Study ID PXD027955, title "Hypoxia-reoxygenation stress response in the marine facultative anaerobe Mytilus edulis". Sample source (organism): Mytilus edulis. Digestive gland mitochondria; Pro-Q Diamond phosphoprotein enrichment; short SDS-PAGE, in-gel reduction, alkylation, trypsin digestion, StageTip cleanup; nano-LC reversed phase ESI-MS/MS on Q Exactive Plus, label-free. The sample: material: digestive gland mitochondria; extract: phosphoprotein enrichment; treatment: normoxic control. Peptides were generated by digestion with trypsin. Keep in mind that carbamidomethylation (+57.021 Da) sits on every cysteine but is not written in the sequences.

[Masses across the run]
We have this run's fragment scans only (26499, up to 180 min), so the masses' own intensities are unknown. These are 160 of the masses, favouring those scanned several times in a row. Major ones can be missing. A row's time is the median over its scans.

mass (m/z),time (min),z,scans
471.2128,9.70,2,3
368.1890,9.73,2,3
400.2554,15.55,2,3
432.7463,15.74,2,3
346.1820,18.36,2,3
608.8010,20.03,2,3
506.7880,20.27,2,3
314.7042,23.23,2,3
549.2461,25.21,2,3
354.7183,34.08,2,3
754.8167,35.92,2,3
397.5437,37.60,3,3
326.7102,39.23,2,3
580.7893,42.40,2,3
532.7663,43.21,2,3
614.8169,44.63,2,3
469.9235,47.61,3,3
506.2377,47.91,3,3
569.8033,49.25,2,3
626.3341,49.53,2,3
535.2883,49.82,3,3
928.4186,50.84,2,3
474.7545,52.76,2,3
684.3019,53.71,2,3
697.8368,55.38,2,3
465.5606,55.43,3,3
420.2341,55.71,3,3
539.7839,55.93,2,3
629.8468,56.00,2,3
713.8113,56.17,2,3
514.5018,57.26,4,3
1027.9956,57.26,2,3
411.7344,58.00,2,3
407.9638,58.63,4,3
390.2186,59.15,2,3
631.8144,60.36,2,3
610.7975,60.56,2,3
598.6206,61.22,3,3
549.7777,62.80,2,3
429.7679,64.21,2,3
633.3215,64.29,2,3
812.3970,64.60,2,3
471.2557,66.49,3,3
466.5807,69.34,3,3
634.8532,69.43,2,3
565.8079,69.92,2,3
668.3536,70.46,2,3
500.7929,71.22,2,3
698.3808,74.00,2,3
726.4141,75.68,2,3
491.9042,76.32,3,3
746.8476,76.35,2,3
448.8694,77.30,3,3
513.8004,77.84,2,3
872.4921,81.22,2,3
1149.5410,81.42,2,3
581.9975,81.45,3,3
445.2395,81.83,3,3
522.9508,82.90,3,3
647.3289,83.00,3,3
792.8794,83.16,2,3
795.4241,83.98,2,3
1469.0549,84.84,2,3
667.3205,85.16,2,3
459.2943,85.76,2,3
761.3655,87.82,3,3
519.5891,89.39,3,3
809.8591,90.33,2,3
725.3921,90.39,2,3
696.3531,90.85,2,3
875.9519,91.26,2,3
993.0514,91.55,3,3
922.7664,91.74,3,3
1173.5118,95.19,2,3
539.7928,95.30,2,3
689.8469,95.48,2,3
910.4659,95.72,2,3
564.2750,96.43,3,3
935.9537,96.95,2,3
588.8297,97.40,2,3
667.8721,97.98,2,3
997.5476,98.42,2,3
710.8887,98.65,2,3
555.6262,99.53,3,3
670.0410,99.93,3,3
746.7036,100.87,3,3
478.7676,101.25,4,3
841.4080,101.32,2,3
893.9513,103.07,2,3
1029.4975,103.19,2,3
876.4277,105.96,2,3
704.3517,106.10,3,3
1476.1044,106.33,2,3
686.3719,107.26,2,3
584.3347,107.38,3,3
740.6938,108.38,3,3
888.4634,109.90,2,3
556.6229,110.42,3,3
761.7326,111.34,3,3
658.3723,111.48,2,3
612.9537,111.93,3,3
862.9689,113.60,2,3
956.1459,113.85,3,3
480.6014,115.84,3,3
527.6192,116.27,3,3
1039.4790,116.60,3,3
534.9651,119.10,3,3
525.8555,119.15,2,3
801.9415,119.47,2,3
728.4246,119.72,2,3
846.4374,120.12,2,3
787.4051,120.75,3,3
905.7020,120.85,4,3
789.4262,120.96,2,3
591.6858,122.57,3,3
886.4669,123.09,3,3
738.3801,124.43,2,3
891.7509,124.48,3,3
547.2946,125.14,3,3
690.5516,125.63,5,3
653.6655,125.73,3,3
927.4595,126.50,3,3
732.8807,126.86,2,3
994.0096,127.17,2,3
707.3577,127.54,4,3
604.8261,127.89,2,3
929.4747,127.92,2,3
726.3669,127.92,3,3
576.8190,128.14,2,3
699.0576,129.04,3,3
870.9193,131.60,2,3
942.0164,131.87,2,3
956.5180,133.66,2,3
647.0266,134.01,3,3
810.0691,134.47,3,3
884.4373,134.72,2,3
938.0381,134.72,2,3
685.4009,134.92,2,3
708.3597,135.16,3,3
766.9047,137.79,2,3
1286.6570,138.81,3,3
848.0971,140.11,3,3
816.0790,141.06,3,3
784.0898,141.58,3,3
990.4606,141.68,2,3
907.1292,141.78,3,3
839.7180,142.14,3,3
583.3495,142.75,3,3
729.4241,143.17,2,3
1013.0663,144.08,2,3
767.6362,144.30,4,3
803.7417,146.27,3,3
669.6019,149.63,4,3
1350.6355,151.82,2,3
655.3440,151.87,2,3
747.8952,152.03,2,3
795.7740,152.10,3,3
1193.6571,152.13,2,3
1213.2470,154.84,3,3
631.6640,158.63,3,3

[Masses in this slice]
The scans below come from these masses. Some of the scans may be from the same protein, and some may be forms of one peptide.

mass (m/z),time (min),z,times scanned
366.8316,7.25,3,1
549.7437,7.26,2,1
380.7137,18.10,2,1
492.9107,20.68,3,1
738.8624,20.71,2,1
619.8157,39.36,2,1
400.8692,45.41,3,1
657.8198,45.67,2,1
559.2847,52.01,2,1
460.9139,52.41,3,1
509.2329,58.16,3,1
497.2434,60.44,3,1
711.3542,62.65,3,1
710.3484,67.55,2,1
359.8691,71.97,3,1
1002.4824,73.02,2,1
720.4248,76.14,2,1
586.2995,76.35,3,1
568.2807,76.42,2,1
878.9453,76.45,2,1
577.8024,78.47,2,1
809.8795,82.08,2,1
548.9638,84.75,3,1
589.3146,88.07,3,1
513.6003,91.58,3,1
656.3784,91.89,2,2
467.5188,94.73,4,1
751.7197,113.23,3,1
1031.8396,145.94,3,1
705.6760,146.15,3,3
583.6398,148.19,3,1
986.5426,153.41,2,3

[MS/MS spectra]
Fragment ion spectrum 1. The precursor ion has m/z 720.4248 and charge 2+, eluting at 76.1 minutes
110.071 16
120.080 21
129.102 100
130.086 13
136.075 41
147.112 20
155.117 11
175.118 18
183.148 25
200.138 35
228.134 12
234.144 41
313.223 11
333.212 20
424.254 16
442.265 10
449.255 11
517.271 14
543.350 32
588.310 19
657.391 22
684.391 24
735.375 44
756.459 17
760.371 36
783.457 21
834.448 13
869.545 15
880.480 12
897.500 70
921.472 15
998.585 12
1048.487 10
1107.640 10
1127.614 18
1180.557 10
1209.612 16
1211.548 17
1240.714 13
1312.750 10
Best hit: KALEEIVNPIVSK
Posterior probability: 99%
Annotation:
y1	147.112
y2	234.144
y3	333.212
y5	543.350
y6	657.391
y7	756.459
y8	869.545
y9	998.585
y10	1127.614
y11	1240.714
b2	200.138
b3	313.223
b4	442.265
b6	684.391
b7	783.457
b8	897.500
b8^2+	449.255
b10	1107.640
y1-H2O	129.102
y1-NH3	130.086
b4-H2O	424.254
b8-NH3	880.480

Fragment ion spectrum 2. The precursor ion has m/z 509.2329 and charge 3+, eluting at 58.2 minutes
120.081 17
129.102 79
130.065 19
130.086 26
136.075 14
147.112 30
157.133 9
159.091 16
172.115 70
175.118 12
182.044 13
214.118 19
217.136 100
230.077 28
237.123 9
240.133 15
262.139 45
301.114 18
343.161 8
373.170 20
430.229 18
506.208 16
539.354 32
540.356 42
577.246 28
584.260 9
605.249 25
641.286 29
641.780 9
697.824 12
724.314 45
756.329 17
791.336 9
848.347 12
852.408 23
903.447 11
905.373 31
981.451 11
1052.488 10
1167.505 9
Best hit: MINDAEKFADEDK
Posterior probability: 99%
Annotation:
y1	147.112
y2	262.139
y4	506.208
y5	577.246
y6	724.314
y7	852.408
y8	981.451
y9	1052.488
y10	1167.505
y10^2+	584.260
y11^2+	641.286
y12^2+	697.824
y1-H2O	129.102
y1-NH3	130.086
y3-H2O	373.170
a2	217.136
int. ND	230.077
int. NDA	301.114
int. IND	343.161
imm F	120.081

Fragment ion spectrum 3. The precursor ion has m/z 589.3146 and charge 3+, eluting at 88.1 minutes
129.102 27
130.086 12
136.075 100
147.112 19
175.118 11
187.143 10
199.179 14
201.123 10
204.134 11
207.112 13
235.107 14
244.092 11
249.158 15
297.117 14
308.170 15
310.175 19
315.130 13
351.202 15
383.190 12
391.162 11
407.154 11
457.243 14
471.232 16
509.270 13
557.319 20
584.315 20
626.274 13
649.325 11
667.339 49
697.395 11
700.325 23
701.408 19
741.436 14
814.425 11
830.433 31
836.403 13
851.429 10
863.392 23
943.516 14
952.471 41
Best hit: IGHYILGETLGTGTFGK isolated at M+2
Posterior probability: 99%
Annotation:
y1	147.112
y2	204.134
y3	351.202
y5	509.270
y7	667.339
b3	308.170
b4	471.232
b5	584.315
b6	697.395
y1-H2O	129.102
y1-NH3	130.086
y7-H2O	649.325
imm Y	136.075

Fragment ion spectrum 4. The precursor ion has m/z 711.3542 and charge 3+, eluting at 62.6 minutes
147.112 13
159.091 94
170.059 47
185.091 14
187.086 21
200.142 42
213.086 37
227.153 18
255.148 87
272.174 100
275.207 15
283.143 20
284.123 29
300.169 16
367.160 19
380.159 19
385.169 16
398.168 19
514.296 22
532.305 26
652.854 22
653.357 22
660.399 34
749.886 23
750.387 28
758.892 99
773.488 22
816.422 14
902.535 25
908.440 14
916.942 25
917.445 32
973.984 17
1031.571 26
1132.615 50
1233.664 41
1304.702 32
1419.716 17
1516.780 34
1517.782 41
Best hit: WLDSNPDATTEELKEQKK
Posterior probability: 99%
Annotation:
y1	147.112
y2	275.207
y4	532.305
y5	660.399
y6	773.488
y7	902.535
y8	1031.571
y9	1132.615
y10	1233.664
y11	1304.702
y11^2+	652.854
y12	1419.716
y13	1516.780
y13^2+	758.892
y16^2+	916.942
b2	300.169
y4-H2O	514.296
y13-H2O^2+	749.886
y13-NH3^2+	750.387
a2	272.174
int. PD-CO	185.091
int. PD	213.086
int. PDA	284.123
int. PDAT	385.169
int. NPDA	398.168
imm W	159.091
y11^2+ isotope	653.357
y16^2+ isotope	917.445
y13 isotope	1517.782

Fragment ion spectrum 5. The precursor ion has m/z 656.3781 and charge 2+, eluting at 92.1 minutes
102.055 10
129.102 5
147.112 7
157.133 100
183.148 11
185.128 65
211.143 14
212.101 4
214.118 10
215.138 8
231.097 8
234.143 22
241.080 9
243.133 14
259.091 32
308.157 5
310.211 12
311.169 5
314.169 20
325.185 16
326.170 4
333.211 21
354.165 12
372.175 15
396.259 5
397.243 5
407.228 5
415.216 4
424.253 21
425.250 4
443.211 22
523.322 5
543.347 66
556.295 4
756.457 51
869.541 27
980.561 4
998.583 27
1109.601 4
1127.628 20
Relative to scan 1, the neutral mass is about 128.09 Da lighter. Shared peaks include scan 1's y1, y2, y3, y5, y7, y8, y9 and y10. Moved by the same mass: that scan's b3 to 185.128 (b2 here), b4 to 314.169 (b3 here), b6 to 556.295 (b5 here).
Best hit: ALEEIVNPIVSK
Posterior probability: 99%
Annotation:
y1	147.112
y2	234.143
y3	333.211
y5	543.347
y7	756.457
y8	869.541
y9	998.583
y10	1127.628
b2	185.128
b3	314.169
b4	443.211
b5	556.295
y1-H2O	129.102
a2	157.133
a4	415.216
int. PI-CO	183.148
int. PI	211.143
int. NP	212.101
int. VN	214.118
int. LE-CO	215.138
int. EE-CO	231.097
int. EE-H2O	241.080
int. LE	243.133
int. EE	259.091
int. PIV	310.211
int. VNP	311.169
int. NPI	325.185
int. LEE-H2O	354.165
int. LEE	372.175
int. PIVS	397.243
int. IVNP	424.253
imm E	102.055

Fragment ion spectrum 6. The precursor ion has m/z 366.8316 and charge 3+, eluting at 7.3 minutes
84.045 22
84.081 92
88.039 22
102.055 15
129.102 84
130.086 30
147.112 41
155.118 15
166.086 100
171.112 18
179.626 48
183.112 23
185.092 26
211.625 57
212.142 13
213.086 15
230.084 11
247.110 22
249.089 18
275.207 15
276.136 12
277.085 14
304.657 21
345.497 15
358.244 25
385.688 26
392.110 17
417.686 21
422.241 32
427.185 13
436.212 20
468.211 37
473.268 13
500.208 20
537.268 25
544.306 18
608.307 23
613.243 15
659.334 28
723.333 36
Best hit: VM[+15.9949]EDADM[+15.9949]KK
Posterior probability: 99%
Annotation:
y1	147.112
y2	275.207
y3	422.241
y3^2+	211.625
y4	537.268
y5	608.307
y5^2+	304.657
y6	723.333
y8^2+	500.208
b2	247.110
y1-H2O	129.102
y1-NH3	130.086
y3-CH4SO	358.244
y3-CH4SO^2+	179.626
y4-CH4SO	473.268
y5-CH4SO	544.306
y6-CH4SO	659.334
y7-H2O^2+	417.686
y8-CH4SO^2+	468.211
b2-CH4SO	183.112
b6-CH4SO	613.243
prec-CH4SO^3+	345.497
int. M[+15.9949]ED	392.110
imm E-H2O	84.045
imm K-NH3	84.081
imm D	88.039
imm E	102.055

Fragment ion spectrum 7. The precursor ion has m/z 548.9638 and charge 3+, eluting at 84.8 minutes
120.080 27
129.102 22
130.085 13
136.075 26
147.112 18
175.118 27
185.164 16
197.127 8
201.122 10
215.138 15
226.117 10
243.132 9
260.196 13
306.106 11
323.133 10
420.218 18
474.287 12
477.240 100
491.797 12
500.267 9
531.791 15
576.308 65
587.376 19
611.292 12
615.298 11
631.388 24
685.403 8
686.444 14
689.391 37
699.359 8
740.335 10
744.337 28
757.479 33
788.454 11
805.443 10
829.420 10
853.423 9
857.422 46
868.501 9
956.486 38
Best hit: KEEIDEIVLVGGSTR
Posterior probability: 99%
Annotation:
y1	175.118
y4	420.218
y5	477.240
y6	576.308
y7	689.391
y8	788.454
b4	500.267
b5	615.298
b6	744.337
b7	857.422
b8	956.486
int. EI-CO	215.138
int. EI	243.132

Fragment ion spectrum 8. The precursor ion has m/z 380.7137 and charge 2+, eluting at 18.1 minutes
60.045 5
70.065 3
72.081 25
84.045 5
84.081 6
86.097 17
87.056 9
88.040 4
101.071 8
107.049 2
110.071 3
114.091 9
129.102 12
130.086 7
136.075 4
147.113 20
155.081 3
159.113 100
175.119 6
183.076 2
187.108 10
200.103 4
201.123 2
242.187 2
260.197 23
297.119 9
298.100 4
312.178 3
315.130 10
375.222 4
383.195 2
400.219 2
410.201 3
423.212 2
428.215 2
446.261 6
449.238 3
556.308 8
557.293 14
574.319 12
Best hit: SVQADIK
Posterior probability: 99%
Annotation:
y1	147.113
y2	260.197
y3	375.222
y4	446.261
y5	574.319
b2	187.108
y1-H2O	129.102
y1-NH3	130.086
y2-H2O	242.187
y5-H2O	556.308
y5-NH3	557.293
a1	60.045
a2	159.113
int. QA	200.103
int. QAD	315.130
int. QADI	428.215
imm V	72.081
imm Q-NH3	84.045
imm K-NH3	84.081
imm L/I	86.097
imm D	88.040
imm Q	101.071

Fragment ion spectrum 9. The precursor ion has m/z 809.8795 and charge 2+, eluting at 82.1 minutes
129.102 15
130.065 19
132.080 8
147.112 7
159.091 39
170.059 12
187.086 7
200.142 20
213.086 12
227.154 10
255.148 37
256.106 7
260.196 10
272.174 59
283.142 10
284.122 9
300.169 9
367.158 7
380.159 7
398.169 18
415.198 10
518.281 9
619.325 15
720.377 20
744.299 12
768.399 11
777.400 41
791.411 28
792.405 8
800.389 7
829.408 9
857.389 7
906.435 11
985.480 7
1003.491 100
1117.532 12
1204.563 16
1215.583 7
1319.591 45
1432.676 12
Against scan 4, this peptide measures about 513.30 Da lighter. The peaks in common include scan 4's b2 and y1. Moved by the same mass: scan 4's y6 to 260.196 (y2 here), y8 to 518.281 (y4 here), y9 to 619.325 (y5 here), y10 to 720.377 (y6 here), y11 to 791.411 (y7 here).
Best hit: WLDSNPDATTEELK
Posterior probability: 99%
Annotation:
y1	147.112
y2	260.196
y4	518.281
y5	619.325
y6	720.377
y7	791.411
y8	906.435
y9	1003.491
y10	1117.532
y11	1204.563
y12	1319.591
y13	1432.676
b2	300.169
b3	415.198
y1-H2O	129.102
y9-H2O	985.480
a2	272.174
int. PD	213.086
int. PDA	284.122
imm W	159.091

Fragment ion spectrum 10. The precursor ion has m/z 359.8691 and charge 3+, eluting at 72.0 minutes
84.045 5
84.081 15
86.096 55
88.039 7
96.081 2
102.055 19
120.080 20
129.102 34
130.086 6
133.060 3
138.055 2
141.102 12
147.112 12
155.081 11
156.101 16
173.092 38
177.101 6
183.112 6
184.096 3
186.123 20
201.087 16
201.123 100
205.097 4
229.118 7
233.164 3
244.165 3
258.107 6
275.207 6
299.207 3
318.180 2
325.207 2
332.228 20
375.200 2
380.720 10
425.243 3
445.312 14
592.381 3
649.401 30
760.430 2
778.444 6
Best hit: DIAEGFLGKK
Posterior probability: 99%
Annotation:
y1	147.112
y2	275.207
y3	332.228
y4	445.312
y5	592.381
y6	649.401
y6^2+	325.207
y7	778.444
y8^2+	425.243
b2	229.118
y1-H2O	129.102
y1-NH3	130.086
y7-H2O	760.430
y7-H2O^2+	380.720
a1	88.039
a2	201.123
int. AE-CO	173.092
int. GF-CO	177.101
int. GK	186.123
int. AE	201.087
int. GF	205.097
int. AEG	258.107
int. LGK	299.207
int. GFL	318.180
int. GFLG	375.200
imm E-H2O	84.045
imm K-NH3	84.081
imm L/I	86.096
imm E	102.055
imm F	120.080

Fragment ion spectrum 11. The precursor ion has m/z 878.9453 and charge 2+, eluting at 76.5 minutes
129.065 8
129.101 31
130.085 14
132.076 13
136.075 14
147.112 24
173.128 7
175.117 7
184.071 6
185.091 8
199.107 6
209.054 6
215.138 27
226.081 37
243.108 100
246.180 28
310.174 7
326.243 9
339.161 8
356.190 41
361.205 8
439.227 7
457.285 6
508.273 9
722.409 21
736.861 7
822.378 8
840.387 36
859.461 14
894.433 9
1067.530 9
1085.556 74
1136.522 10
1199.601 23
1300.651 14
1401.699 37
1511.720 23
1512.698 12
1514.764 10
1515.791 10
Best hit: NQLTTNPEHTIFDVK
Posterior probability: 99%
Annotation:
y1	147.112
y2	246.180
y3	361.205
y4	508.273
y6	722.409
y7	859.461
y9	1085.556
y10	1199.601
y11	1300.651
y12	1401.699
y13	1514.764
b2	243.108
b3	356.190
b10	1136.522
b13	1511.720
y1-H2O	129.101
y1-NH3	130.085
y9-H2O	1067.530
b2-NH3	226.081
b3-NH3	339.161
b4-H2O	439.227
int. LT	215.138

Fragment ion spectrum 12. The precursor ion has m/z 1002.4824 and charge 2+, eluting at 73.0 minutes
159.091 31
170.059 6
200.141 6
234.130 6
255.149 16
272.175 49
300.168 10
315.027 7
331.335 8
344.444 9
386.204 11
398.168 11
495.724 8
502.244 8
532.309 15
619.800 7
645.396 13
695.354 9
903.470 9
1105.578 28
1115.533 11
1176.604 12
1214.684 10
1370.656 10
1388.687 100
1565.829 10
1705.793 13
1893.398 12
Against scan 4, the neutral mass is about 128.09 Da lighter. Recurring here: that scan's b2. Moved by the same mass: that scan's y5 to 532.309 (y4 here), y6 to 645.396 (y5 here), y8 to 903.470 (y7 here), y10 to 1105.578 (y9 here), y11 to 1176.604 (y10 here).
Best hit: WLDSNPDATTEELKEQK
Posterior probability: 90%
Annotation:
y4	532.309
y5	645.396
y7	903.470
y9	1105.578
y10	1176.604
y12	1388.687
b2	300.168
y3-H2O	386.204
y12-H2O	1370.656
a2	272.175
int. NPDA	398.168
imm W	159.091

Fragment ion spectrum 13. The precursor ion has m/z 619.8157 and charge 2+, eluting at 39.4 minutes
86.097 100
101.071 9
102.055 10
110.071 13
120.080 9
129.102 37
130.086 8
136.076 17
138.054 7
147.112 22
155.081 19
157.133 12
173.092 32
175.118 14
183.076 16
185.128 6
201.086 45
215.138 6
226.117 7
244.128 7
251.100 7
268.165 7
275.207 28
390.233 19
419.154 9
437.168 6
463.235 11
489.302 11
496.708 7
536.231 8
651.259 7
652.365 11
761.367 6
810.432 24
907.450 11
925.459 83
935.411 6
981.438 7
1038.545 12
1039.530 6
Best hit: EAIN[+0.9840]GTYVDKK
Posterior probability: 99%
Annotation:
y1	147.112
y2	275.207
y3	390.233
y4	489.302
y5	652.365
y7	810.432
y8	925.459
y8^2+	463.235
y9	1038.545
b2	201.086
y1-H2O	129.102
y1-NH3	130.086
y8-H2O	907.450
b2-H2O	183.076
a1	102.055
a2	173.092
int. AI-CO	157.133
int. AI	185.128
int. DK	244.128
int. N[+0.9840]GTY	437.168
imm L/I	86.097
imm Y	136.076

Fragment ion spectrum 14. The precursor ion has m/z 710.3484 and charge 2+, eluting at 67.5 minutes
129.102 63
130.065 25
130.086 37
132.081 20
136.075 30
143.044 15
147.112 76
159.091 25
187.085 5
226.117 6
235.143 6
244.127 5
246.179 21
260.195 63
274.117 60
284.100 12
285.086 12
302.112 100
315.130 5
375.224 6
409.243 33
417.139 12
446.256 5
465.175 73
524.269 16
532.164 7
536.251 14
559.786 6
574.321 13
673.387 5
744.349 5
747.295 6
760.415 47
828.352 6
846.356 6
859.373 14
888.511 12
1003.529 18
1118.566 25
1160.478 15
Compared with scan 8, this peptide measures about 659.27 Da heavier. The peaks in common include that scan's y1, y2, y3, y4 and y5.
Best hit: DWDDKSVQADIK
Posterior probability: 90%
Annotation:
y1	147.112
y2	260.195
y3	375.224
y4	446.256
y5	574.321
y6	673.387
y7	760.415
y8	888.511
y9	1003.529
y10	1118.566
y10^2+	559.786
b2	302.112
b3	417.139
b4	532.164
b6	747.295
b7	846.356
b10	1160.478
y1-H2O	129.102
y1-NH3	130.086
b2-H2O	284.100
b7-H2O	828.352
a2	274.117
int. DK	244.127
int. QAD	315.130
imm W	159.091

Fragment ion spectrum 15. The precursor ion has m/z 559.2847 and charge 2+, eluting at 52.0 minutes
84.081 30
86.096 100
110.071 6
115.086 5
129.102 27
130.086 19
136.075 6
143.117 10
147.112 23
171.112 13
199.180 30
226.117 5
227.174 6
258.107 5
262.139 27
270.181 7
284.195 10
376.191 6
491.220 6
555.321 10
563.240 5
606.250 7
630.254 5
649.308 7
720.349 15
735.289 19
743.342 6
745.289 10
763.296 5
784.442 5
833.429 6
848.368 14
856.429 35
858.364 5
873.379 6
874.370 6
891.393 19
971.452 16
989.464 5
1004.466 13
Best hit: LIGRDWDDK
Posterior probability: 99%
Annotation:
y1	147.112
y2	262.139
y4	563.240
y7	891.393
y8	1004.466
b2	227.174
b3	284.195
b5	555.321
b7	856.429
b8	971.452
y1-H2O	129.102
y1-NH3	130.086
y7-H2O	873.379
y7-NH3	874.370
a2	199.180
int. IG-CO	143.117
int. IG	171.112
imm K-NH3	84.081
imm L/I	86.096

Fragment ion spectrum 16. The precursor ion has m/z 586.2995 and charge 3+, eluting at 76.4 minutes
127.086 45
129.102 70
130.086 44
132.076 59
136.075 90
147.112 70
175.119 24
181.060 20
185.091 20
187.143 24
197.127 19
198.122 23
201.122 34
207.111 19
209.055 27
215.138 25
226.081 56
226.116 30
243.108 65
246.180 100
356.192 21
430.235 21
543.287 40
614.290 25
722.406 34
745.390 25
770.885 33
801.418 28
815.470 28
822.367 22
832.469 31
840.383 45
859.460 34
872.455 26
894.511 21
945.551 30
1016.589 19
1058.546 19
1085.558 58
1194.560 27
Same neutral mass as scan 11, at another charge and at about the same time. Recurring here: that scan's b2, b3, y1, y2, y6, y7 and y9.
Best hit: NQLTTNPEHTIFDVK
Posterior probability: 99%
Annotation:
y1	147.112
y2	246.180
y6	722.406
y7	859.460
y7^2+	430.235
y9	1085.558
y9^2+	543.287
b2	243.108
b3	356.192
y1-H2O	129.102
y1-NH3	130.086
b2-NH3	226.081

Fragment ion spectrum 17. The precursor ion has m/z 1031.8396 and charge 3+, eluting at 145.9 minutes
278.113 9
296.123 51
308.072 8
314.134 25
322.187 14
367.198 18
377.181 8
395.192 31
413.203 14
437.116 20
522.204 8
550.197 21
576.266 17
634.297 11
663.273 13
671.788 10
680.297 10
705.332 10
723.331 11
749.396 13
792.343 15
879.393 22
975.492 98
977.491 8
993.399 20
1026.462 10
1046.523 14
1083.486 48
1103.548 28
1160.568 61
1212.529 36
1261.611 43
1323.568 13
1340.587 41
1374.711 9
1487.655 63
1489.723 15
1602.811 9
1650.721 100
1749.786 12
Best hit: CM[+15.9949]EILENSPSVTILDLTGGAPELNAEFR isolated at M+1
Posterior probability: 99%
Annotation:
y2	322.187
y6	749.396
y8	975.492
y9	1046.523
y10	1103.548
y11	1160.568
y12	1261.611
y13	1374.711
y14	1489.723
y15	1602.811
b2	308.072
b3	437.116
b4	550.197
b5	663.273
b8	993.399
a4	522.204

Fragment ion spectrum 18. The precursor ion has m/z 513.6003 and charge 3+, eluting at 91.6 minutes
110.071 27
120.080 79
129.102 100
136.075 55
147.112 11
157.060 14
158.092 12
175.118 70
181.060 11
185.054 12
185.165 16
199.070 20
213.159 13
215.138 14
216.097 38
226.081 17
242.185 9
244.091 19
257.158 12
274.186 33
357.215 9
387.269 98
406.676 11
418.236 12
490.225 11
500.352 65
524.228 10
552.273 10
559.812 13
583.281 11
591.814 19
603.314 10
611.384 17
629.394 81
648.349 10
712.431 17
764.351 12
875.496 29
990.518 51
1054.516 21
Best hit: NELKDYM[+15.9949]ELLVR
Posterior probability: 99%
Annotation:
y1	175.118
y2	274.186
y3	387.269
y4	500.352
y5	629.394
y8	1054.516
y9^2+	591.814
y10^2+	648.349
b2	244.091
y1-NH3	158.092
y2-NH3	257.158
y5-H2O	611.384
y6-CH4SO	712.431
y7-CH4SO	875.496
y8-CH4SO	990.518
y9-CH4SO^2+	559.812
b2-H2O	226.081
a2	216.097
int. LV-CO	185.165
int. LV	213.159
int. LK	242.185
imm Y	136.075

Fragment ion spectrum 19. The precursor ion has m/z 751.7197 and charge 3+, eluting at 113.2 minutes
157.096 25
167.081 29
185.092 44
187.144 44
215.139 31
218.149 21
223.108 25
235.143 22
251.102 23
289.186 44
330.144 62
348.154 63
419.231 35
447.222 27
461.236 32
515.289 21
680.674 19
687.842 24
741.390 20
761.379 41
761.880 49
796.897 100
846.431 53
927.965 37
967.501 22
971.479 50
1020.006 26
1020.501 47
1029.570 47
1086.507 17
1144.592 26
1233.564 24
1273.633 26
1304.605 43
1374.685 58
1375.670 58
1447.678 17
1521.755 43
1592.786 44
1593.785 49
Best hit: ITPSYVAFTEDGERLIGDAAK
Posterior probability: 99%
Annotation:
y2	218.149
y3	289.186
y5	461.236
y10	1029.570
y10^2+	515.289
y11	1144.592
y12	1273.633
y13	1374.685
y13^2+	687.842
y14	1521.755
y14^2+	761.379
y15	1592.786
y15^2+	796.897
y16^2+	846.431
y17^2+	927.965
y18^2+	971.479
y19^2+	1020.006
b2	215.139
a2	187.144
int. PS-CO	157.096
int. PS-H2O	167.081
int. PS	185.092
int. SY-CO	223.108
int. SY	251.102
int. PSY-H2O	330.144
int. PSY	348.154
int. VAFT	419.231
int. PSYV	447.222
y14^2+ isotope	761.880
y19^2+ isotope	1020.501
y15 isotope	1593.785

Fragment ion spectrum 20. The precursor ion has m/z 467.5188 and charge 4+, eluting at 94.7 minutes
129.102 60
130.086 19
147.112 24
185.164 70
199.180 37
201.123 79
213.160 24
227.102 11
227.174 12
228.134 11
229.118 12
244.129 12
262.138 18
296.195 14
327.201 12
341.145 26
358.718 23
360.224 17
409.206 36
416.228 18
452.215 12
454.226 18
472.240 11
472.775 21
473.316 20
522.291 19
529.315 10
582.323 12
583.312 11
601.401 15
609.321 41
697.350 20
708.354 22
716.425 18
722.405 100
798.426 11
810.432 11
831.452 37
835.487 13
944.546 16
Best hit: DLKPENLLLDDKLNVK
Posterior probability: 99%
Annotation:
y1	147.112
y3	360.224
y5	601.401
y6	716.425
y6^2+	358.718
y7	831.452
y7^2+	416.228
y8	944.546
y8^2+	472.775
y9^2+	529.315
b2	229.118
b5	583.312
b6	697.350
b7	810.432
y1-H2O	129.102
y1-NH3	130.086
a2	201.123
int. LNV	327.201
int. PEN	341.145
int. PENL	454.226
int. LDDK	472.240

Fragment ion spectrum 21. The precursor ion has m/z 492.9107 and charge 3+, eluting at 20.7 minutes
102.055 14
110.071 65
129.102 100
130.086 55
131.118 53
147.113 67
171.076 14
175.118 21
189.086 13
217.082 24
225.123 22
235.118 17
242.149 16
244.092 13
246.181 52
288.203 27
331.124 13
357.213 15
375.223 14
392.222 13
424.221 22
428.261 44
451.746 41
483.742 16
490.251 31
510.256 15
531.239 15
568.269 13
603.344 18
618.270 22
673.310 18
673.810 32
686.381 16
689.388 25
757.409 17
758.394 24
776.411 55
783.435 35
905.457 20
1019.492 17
Best hit: IQTDNESAKDEVK
Posterior probability: 99%
Annotation:
y1	147.113
y2	246.181
y3	375.223
y4	490.251
y6	689.388
y7	776.411
y8	905.457
y9	1019.492
y9^2+	510.256
b2	242.149
y1-H2O	129.102
y1-NH3	130.086
y3-H2O	357.213
y7-H2O	758.394
y12-H2O^2+	673.310
y12-NH3^2+	673.810
b2-NH3	225.123
int. TD-CO	189.086
int. TD	217.082
int. NE	244.092
int. TDN	331.124
imm E	102.055

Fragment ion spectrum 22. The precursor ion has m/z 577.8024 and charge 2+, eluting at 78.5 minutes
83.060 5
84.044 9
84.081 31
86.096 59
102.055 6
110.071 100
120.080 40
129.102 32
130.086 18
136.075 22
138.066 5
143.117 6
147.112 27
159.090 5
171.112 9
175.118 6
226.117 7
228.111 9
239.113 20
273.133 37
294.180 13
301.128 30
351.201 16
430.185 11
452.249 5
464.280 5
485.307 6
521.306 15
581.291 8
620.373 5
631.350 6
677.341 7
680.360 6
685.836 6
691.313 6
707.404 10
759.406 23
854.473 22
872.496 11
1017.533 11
Best hit: HYFSVGLGFK
Posterior probability: 99%
Annotation:
y1	147.112
y2	294.180
y3	351.201
y4	464.280
y5	521.306
y6	620.373
y7	707.404
y8	854.473
y9	1017.533
b2	301.128
b6	691.313
y1-H2O	129.102
y1-NH3	130.086
b3-H2O	430.185
a2	273.133
int. GL-CO	143.117
int. GL	171.112
imm K-NH3	84.081
imm L/I	86.096
imm H	110.071
imm F	120.080
imm Y	136.075

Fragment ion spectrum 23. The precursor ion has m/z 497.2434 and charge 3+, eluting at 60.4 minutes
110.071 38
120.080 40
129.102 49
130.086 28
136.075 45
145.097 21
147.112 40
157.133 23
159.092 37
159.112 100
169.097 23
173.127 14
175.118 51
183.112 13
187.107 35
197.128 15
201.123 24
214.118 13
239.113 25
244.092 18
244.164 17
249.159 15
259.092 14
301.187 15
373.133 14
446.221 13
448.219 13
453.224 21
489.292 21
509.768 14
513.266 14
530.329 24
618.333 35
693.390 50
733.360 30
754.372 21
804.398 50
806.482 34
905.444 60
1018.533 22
Best hit: VNEELTADEWKR
Posterior probability: 90%
Annotation:
y1	175.118
y3	489.292
y4	618.333
y5	733.360
y6	804.398
y7	905.444
y7^2+	453.224
y8	1018.533
y8^2+	509.768
b2	214.118
int. NEE	373.133
imm W	159.092

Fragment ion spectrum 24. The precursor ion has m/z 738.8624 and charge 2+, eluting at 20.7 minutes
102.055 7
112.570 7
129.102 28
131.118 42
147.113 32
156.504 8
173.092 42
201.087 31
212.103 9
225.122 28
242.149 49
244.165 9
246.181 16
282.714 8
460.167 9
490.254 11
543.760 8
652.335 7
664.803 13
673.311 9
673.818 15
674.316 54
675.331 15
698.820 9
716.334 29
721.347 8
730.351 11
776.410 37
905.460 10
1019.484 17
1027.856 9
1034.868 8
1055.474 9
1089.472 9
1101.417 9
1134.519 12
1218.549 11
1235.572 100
The same neutral mass as scan 21, in a different charge state and at about the same time. Recurring here: scan 21's b2, y1, y2, y4, y7, y8 and y9.
Best hit: IQTDNESAKDEVK
Posterior probability: 99%
Annotation:
y1	147.113
y2	246.181
y4	490.254
y7	776.410
y8	905.460
y9	1019.484
y10	1134.519
y11	1235.572
b2	242.149
y1-H2O	129.102
y11-NH3	1218.549
y12-H2O^2+	673.311
y12-NH3^2+	673.818
b2-NH3	225.122
prec-NH3^2+	730.351
int. TDNE	460.167
imm E	102.055

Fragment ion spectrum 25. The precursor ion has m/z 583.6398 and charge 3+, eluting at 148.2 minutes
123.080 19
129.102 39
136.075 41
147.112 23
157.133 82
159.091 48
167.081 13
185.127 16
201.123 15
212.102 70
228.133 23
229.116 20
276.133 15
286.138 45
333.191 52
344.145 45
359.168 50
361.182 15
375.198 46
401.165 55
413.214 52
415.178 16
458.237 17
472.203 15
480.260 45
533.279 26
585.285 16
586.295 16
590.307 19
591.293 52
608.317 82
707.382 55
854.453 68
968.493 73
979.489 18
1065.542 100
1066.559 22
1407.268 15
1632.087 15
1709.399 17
Best hit: ALDDLGVPNFVQFWK
Posterior probability: 99%
Annotation:
y1	147.112
y2	333.191
y3	480.260
y4	608.317
y5	707.382
y6	854.453
y7	968.493
y8	1065.542
y8^2+	533.279
b2	185.127
b4	415.178
b6	585.285
y1-H2O	129.102
y4-H2O	590.307
y4-NH3	591.293
a2	157.133
int. LD-CO	201.123
int. PN	212.102
int. VQ	228.133
int. LD	229.116
int. QF	276.133
int. DLG	286.138
int. LDD	344.145
int. PNF	359.168
int. NFV	361.182
int. FVQ	375.198
int. DDLG	401.165
int. VPNF	458.237
int. PNFVQ	586.295
imm W	159.091

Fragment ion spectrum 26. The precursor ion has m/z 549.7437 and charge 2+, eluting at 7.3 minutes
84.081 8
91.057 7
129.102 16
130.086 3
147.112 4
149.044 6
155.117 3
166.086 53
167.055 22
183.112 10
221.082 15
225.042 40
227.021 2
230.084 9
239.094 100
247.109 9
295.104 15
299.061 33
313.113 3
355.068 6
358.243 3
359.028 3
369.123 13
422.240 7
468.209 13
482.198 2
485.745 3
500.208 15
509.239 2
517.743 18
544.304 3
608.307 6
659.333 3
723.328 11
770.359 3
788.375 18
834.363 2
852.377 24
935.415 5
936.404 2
The same neutral mass as scan 6, in a different charge state and at about the same time. Shared peaks include that scan's b2, y1, y3, y5, y6 and y8^2+.
Best hit: VM[+15.9949]EDADM[+15.9949]KK
Posterior probability: 99%
Annotation:
y1	147.112
y3	422.240
y5	608.307
y6	723.328
y7	852.377
y8^2+	500.208
b2	247.109
y1-H2O	129.102
y1-NH3	130.086
y3-CH4SO	358.243
y5-CH4SO	544.304
y6-CH4SO	659.333
y7-CH4SO	788.375
y7-H2O	834.363
y8-CH4SO	935.415
y8-CH4SO^2+	468.209
b2-CH4SO	183.112
prec-CH4SO^2+	517.743
imm K-NH3	84.081

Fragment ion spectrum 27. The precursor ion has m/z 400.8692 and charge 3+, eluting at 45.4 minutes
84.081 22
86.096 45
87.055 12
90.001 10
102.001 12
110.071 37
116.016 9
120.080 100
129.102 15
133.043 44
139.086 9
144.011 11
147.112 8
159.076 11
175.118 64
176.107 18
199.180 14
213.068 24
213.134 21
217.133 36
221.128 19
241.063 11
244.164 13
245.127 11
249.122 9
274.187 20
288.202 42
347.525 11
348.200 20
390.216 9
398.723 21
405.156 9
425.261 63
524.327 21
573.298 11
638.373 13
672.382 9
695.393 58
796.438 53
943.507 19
Best hit: CPFTGNVHIR
Posterior probability: 99%
Annotation:
y1	175.118
y2	288.202
y3	425.261
y3^2+	213.134
y4	524.327
y5	638.373
y6	695.393
y6^2+	348.200
y7	796.438
y7^2+	398.723
y8	943.507
y9^3+	347.525
b3	405.156
a1	133.043
int. TG	159.076
int. PF-CO	217.133
int. FT-CO	221.128
int. PF	245.127
int. FT	249.122
imm L/I	86.096
imm N	87.055
imm H	110.071
imm F	120.080

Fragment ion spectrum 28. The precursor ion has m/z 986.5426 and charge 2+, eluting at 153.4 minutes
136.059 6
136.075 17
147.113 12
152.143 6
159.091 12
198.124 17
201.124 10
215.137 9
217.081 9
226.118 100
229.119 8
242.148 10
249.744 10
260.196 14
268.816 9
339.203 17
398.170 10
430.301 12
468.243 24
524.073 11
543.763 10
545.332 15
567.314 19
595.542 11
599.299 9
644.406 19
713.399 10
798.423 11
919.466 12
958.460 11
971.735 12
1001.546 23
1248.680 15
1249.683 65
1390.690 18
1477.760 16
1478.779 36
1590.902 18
Best hit: GVPQIEVTFEIDVN[+0.9840]GILK
Posterior probability: 90%
Annotation:
y1	147.113
y2	260.196
y4	430.301
y5	545.332
y6	644.406
y9	1001.546
y11	1249.683
y13	1477.760
int. PQI	339.203
int. PQIE	468.243
int. PQIEV	567.314

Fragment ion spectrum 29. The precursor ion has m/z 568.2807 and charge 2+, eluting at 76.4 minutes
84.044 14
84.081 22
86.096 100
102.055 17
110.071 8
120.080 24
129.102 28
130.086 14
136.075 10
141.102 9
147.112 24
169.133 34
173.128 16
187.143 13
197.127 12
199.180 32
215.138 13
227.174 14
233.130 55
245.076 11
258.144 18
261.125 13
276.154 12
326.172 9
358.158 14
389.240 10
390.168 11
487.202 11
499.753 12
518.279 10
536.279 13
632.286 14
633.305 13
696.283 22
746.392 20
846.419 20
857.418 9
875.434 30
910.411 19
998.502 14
Best hit: M[+15.9949]LELDEIEK
Posterior probability: 99%
Annotation:
y1	147.112
y2	276.154
y3	389.240
y4	518.279
y5	633.305
y6	746.392
y7	875.434
b2	261.125
b3	390.168
y1-H2O	129.102
y1-NH3	130.086
y2-H2O	258.144
y7-H2O	857.418
b2-CH4SO	197.127
b3-CH4SO	326.172
a2	233.130
prec-CH4SO^2+	536.279
int. DE	245.076
int. ELD	358.158
int. ELDE	487.202
imm E-H2O	84.044
imm K-NH3	84.081
imm L/I	86.096
imm E	102.055

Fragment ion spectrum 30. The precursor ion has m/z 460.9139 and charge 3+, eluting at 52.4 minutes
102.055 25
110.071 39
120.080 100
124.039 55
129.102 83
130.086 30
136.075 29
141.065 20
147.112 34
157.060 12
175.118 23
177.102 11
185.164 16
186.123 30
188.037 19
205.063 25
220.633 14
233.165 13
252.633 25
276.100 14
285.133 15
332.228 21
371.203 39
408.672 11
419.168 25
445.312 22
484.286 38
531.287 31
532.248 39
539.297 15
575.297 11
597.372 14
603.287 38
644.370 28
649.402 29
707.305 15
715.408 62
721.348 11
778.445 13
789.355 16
Against scan 10, this peptide measures about 303.13 Da heavier. The peaks in common include that scan's y1, y3, y4, y6 and y7. Moved by the same mass: that scan's b2 to 532.248 (b4 here).
Best hit: M[+15.9949]RDIAEGFLGKK
Posterior probability: 99%
Annotation:
y1	147.112
y3	332.228
y4	445.312
y6	649.402
y7	778.445
y10^2+	539.297
b3	419.168
b4	532.248
b5	603.287
b7	789.355
y1-H2O	129.102
y1-NH3	130.086
a5	575.297
imm E	102.055
imm F	120.080
Further peaks fit a co-eluting peptide: GM[+15.9949]ALNLER/2 at m/z 460.24, with y1 175.118, b2 205.063, b3 276.100, y4 531.287, y5 644.370, y6 715.408

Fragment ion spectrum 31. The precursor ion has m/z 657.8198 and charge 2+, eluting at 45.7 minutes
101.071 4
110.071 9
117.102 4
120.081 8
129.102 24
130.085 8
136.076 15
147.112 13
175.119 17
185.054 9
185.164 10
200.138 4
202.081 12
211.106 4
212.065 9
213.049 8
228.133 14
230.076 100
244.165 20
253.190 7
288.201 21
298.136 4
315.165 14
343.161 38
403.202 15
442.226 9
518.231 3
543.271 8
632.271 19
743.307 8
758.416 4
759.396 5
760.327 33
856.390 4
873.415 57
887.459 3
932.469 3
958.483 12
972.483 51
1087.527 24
Best hit: N[+0.9840]NIVIQNDNNR
Posterior probability: 60%
Could also be: NN[+0.9840]IVIQNDNNR (confidence 40%)
Too few site-determining ions to place the modification firmly.
Annotation, taking the likeliest candidate:
y1	175.119
y3	403.202
y4	518.231
y5	632.271
y6	760.327
y7	873.415
y8	972.483
b2	230.076
b3	343.161
b4	442.226
y6-NH3	743.307
y7-NH3	856.390
b2-H2O	212.065
b2-NH3	213.049
a2	202.081
a3	315.165
int. NI-CO	200.138
int. NI	228.133
imm Q	101.071

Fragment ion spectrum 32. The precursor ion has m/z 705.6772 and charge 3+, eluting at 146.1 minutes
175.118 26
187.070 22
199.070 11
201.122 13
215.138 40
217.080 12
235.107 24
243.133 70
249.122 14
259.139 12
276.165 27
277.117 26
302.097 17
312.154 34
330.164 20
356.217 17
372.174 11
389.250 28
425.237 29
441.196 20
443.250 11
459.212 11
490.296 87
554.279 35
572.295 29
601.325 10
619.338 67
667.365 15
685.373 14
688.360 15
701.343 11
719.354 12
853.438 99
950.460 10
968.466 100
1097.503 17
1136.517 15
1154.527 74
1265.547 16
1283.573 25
Best hit: IEIESLFEGEDFSETLTR
Posterior probability: 98%
Annotation:
y1	175.118
y2	276.165
y3	389.250
y4	490.296
y5	619.338
y7	853.438
y8	968.466
y9	1097.503
y10	1154.527
y11	1283.573
b2	243.133
b3	356.217
b5	572.295
b6	685.373
y2-NH3	259.139
y5-H2O	601.325
y6-H2O	688.360
y8-H2O	950.460
y10-H2O	1136.517
b5-H2O	554.279
b6-H2O	667.365
a2	215.138
int. EG	187.070
int. ES-H2O	199.070
int. SL	201.122
int. ES	217.080
int. FS	235.107
int. FE-CO	249.122
int. FE	277.117
int. GED	302.097
int. IES-H2O	312.154
int. IES	330.164
int. EIE	372.174
int. IESL	443.250

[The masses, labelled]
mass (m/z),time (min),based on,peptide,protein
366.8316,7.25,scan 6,VM[+15.9949]EDADM[+15.9949]KK,HSPA5 (A0A8S3T5E1)
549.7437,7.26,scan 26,VM[+15.9949]EDADM[+15.9949]KK,HSPA5 (A0A8S3T5E1)
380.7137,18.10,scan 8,SVQADIK,HSPA5 (A0A8S3T5E1)
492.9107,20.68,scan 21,IQTDNESAKDEVK,Kinesin-like protein (A0A8S3TA02)
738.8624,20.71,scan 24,IQTDNESAKDEVK,Kinesin-like protein (A0A8S3TA02)
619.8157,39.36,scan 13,EAIN[+0.9840]GTYVDKK,Small ribosomal subunit protein uS17 (A0A8S3QVD1)
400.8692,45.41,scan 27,CPFTGNVHIR,Small ribosomal subunit protein uS17 (A0A8S3QVD1)
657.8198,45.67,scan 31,N[+0.9840]NIVIQNDNNR (site uncertain),HSPA5 (A0A8S3T5E1)
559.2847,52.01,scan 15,LIGRDWDDK,HSPA5 (A0A8S3T5E1)
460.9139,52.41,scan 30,M[+15.9949]RDIAEGFLGKK,HSPA5 (A0A8S3T5E1)
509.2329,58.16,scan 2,MINDAEKFADEDK,HSPA5 (A0A8S3T5E1)
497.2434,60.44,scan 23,VNEELTADEWKR,Kinesin-like protein (A0A8S3TA02)
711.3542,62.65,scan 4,WLDSNPDATTEELKEQKK,HSPA5 (A0A8S3T5E1)
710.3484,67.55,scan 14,DWDDKSVQADIK,HSPA5 (A0A8S3T5E1)
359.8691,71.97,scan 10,DIAEGFLGKK,HSPA5 (A0A8S3T5E1)
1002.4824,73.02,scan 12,WLDSNPDATTEELKEQK,HSPA5 (A0A8S3T5E1)
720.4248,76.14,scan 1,KALEEIVNPIVSK,HSPA5 (A0A8S3T5E1)
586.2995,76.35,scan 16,NQLTTNPEHTIFDVK,a variant or close relative of HSPA5 (A0A8S3T5E1)
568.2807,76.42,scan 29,M[+15.9949]LELDEIEK,Proteasome subunit alpha type (A0A8S3UW39)
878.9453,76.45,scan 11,NQLTTNPEHTIFDVK,a variant or close relative of HSPA5 (A0A8S3T5E1)
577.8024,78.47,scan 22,HYFSVGLGFK,Small ribosomal subunit protein uS17 (A0A8S3QVD1)
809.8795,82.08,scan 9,WLDSNPDATTEELK,HSPA5 (A0A8S3T5E1)
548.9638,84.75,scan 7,KEEIDEIVLVGGSTR,HSPA5 (A0A8S3T5E1)
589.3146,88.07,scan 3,IGHYILGETLGTGTFGK isolated at M+2,non-specific serine/threonine protein kinase (A0A8S3UD62)
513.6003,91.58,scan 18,NELKDYM[+15.9949]ELLVR,Fe-S oxidoreductase (A0A8S3SE58)
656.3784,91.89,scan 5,ALEEIVNPIVSK,HSPA5 (A0A8S3T5E1)
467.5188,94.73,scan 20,DLKPENLLLDDKLNVK,non-specific serine/threonine protein kinase (A0A8S3UD62)
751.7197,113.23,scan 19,ITPSYVAFTEDGERLIGDAAK,HSPA5 (A0A8S3T5E1)
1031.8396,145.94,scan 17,CM[+15.9949]EILENSPSVTILDLTGGAPELNAEFR isolated at M+1,Fe-S oxidoreductase (A0A8S3SE58)
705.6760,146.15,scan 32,IEIESLFEGEDFSETLTR,HSPA5 (A0A8S3T5E1)
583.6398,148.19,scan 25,ALDDLGVPNFVQFWK,Fe-S oxidoreductase (A0A8S3SE58)
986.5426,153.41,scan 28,GVPQIEVTFEIDVN[+0.9840]GILK,HSPA5 (A0A8S3T5E1)

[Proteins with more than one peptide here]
- Scans 1, 2, 4, 5, 6, 7, 8, 9, 10, 11, 12, 14, 15, 16, 19, 26, 28, 30, 31 and 32: 18 peptides of HSPA5 (MEDL_40066, A0A8S3T5E1) or of its close relatives.
- Scans 3 and 20: 2 peptides of non-specific serine/threonine protein kinase (MEDL_55897, A0A8S3UD62). These scans cover residues 14-30 and 140-155 of its 605 residues.
- Scans 13, 22 and 27: 3 peptides of Small ribosomal subunit protein uS17 (MEDL_13170, A0A8S3QVD1). These scans cover residues 31-40 and 44-64 of its 202 residues.
- Scans 17, 18 and 25: 3 peptides of Fe-S oxidoreductase (MEDL_30065, A0A8S3SE58). These scans cover residues 33-47, 104-131 and 272-283 of its 360 residues.
- Scans 21, 23 and 24: 2 peptides of Kinesin-like protein (MEDL_40370, A0A8S3TA02). These scans cover residues 345-356 and 489-501 of its 981 residues.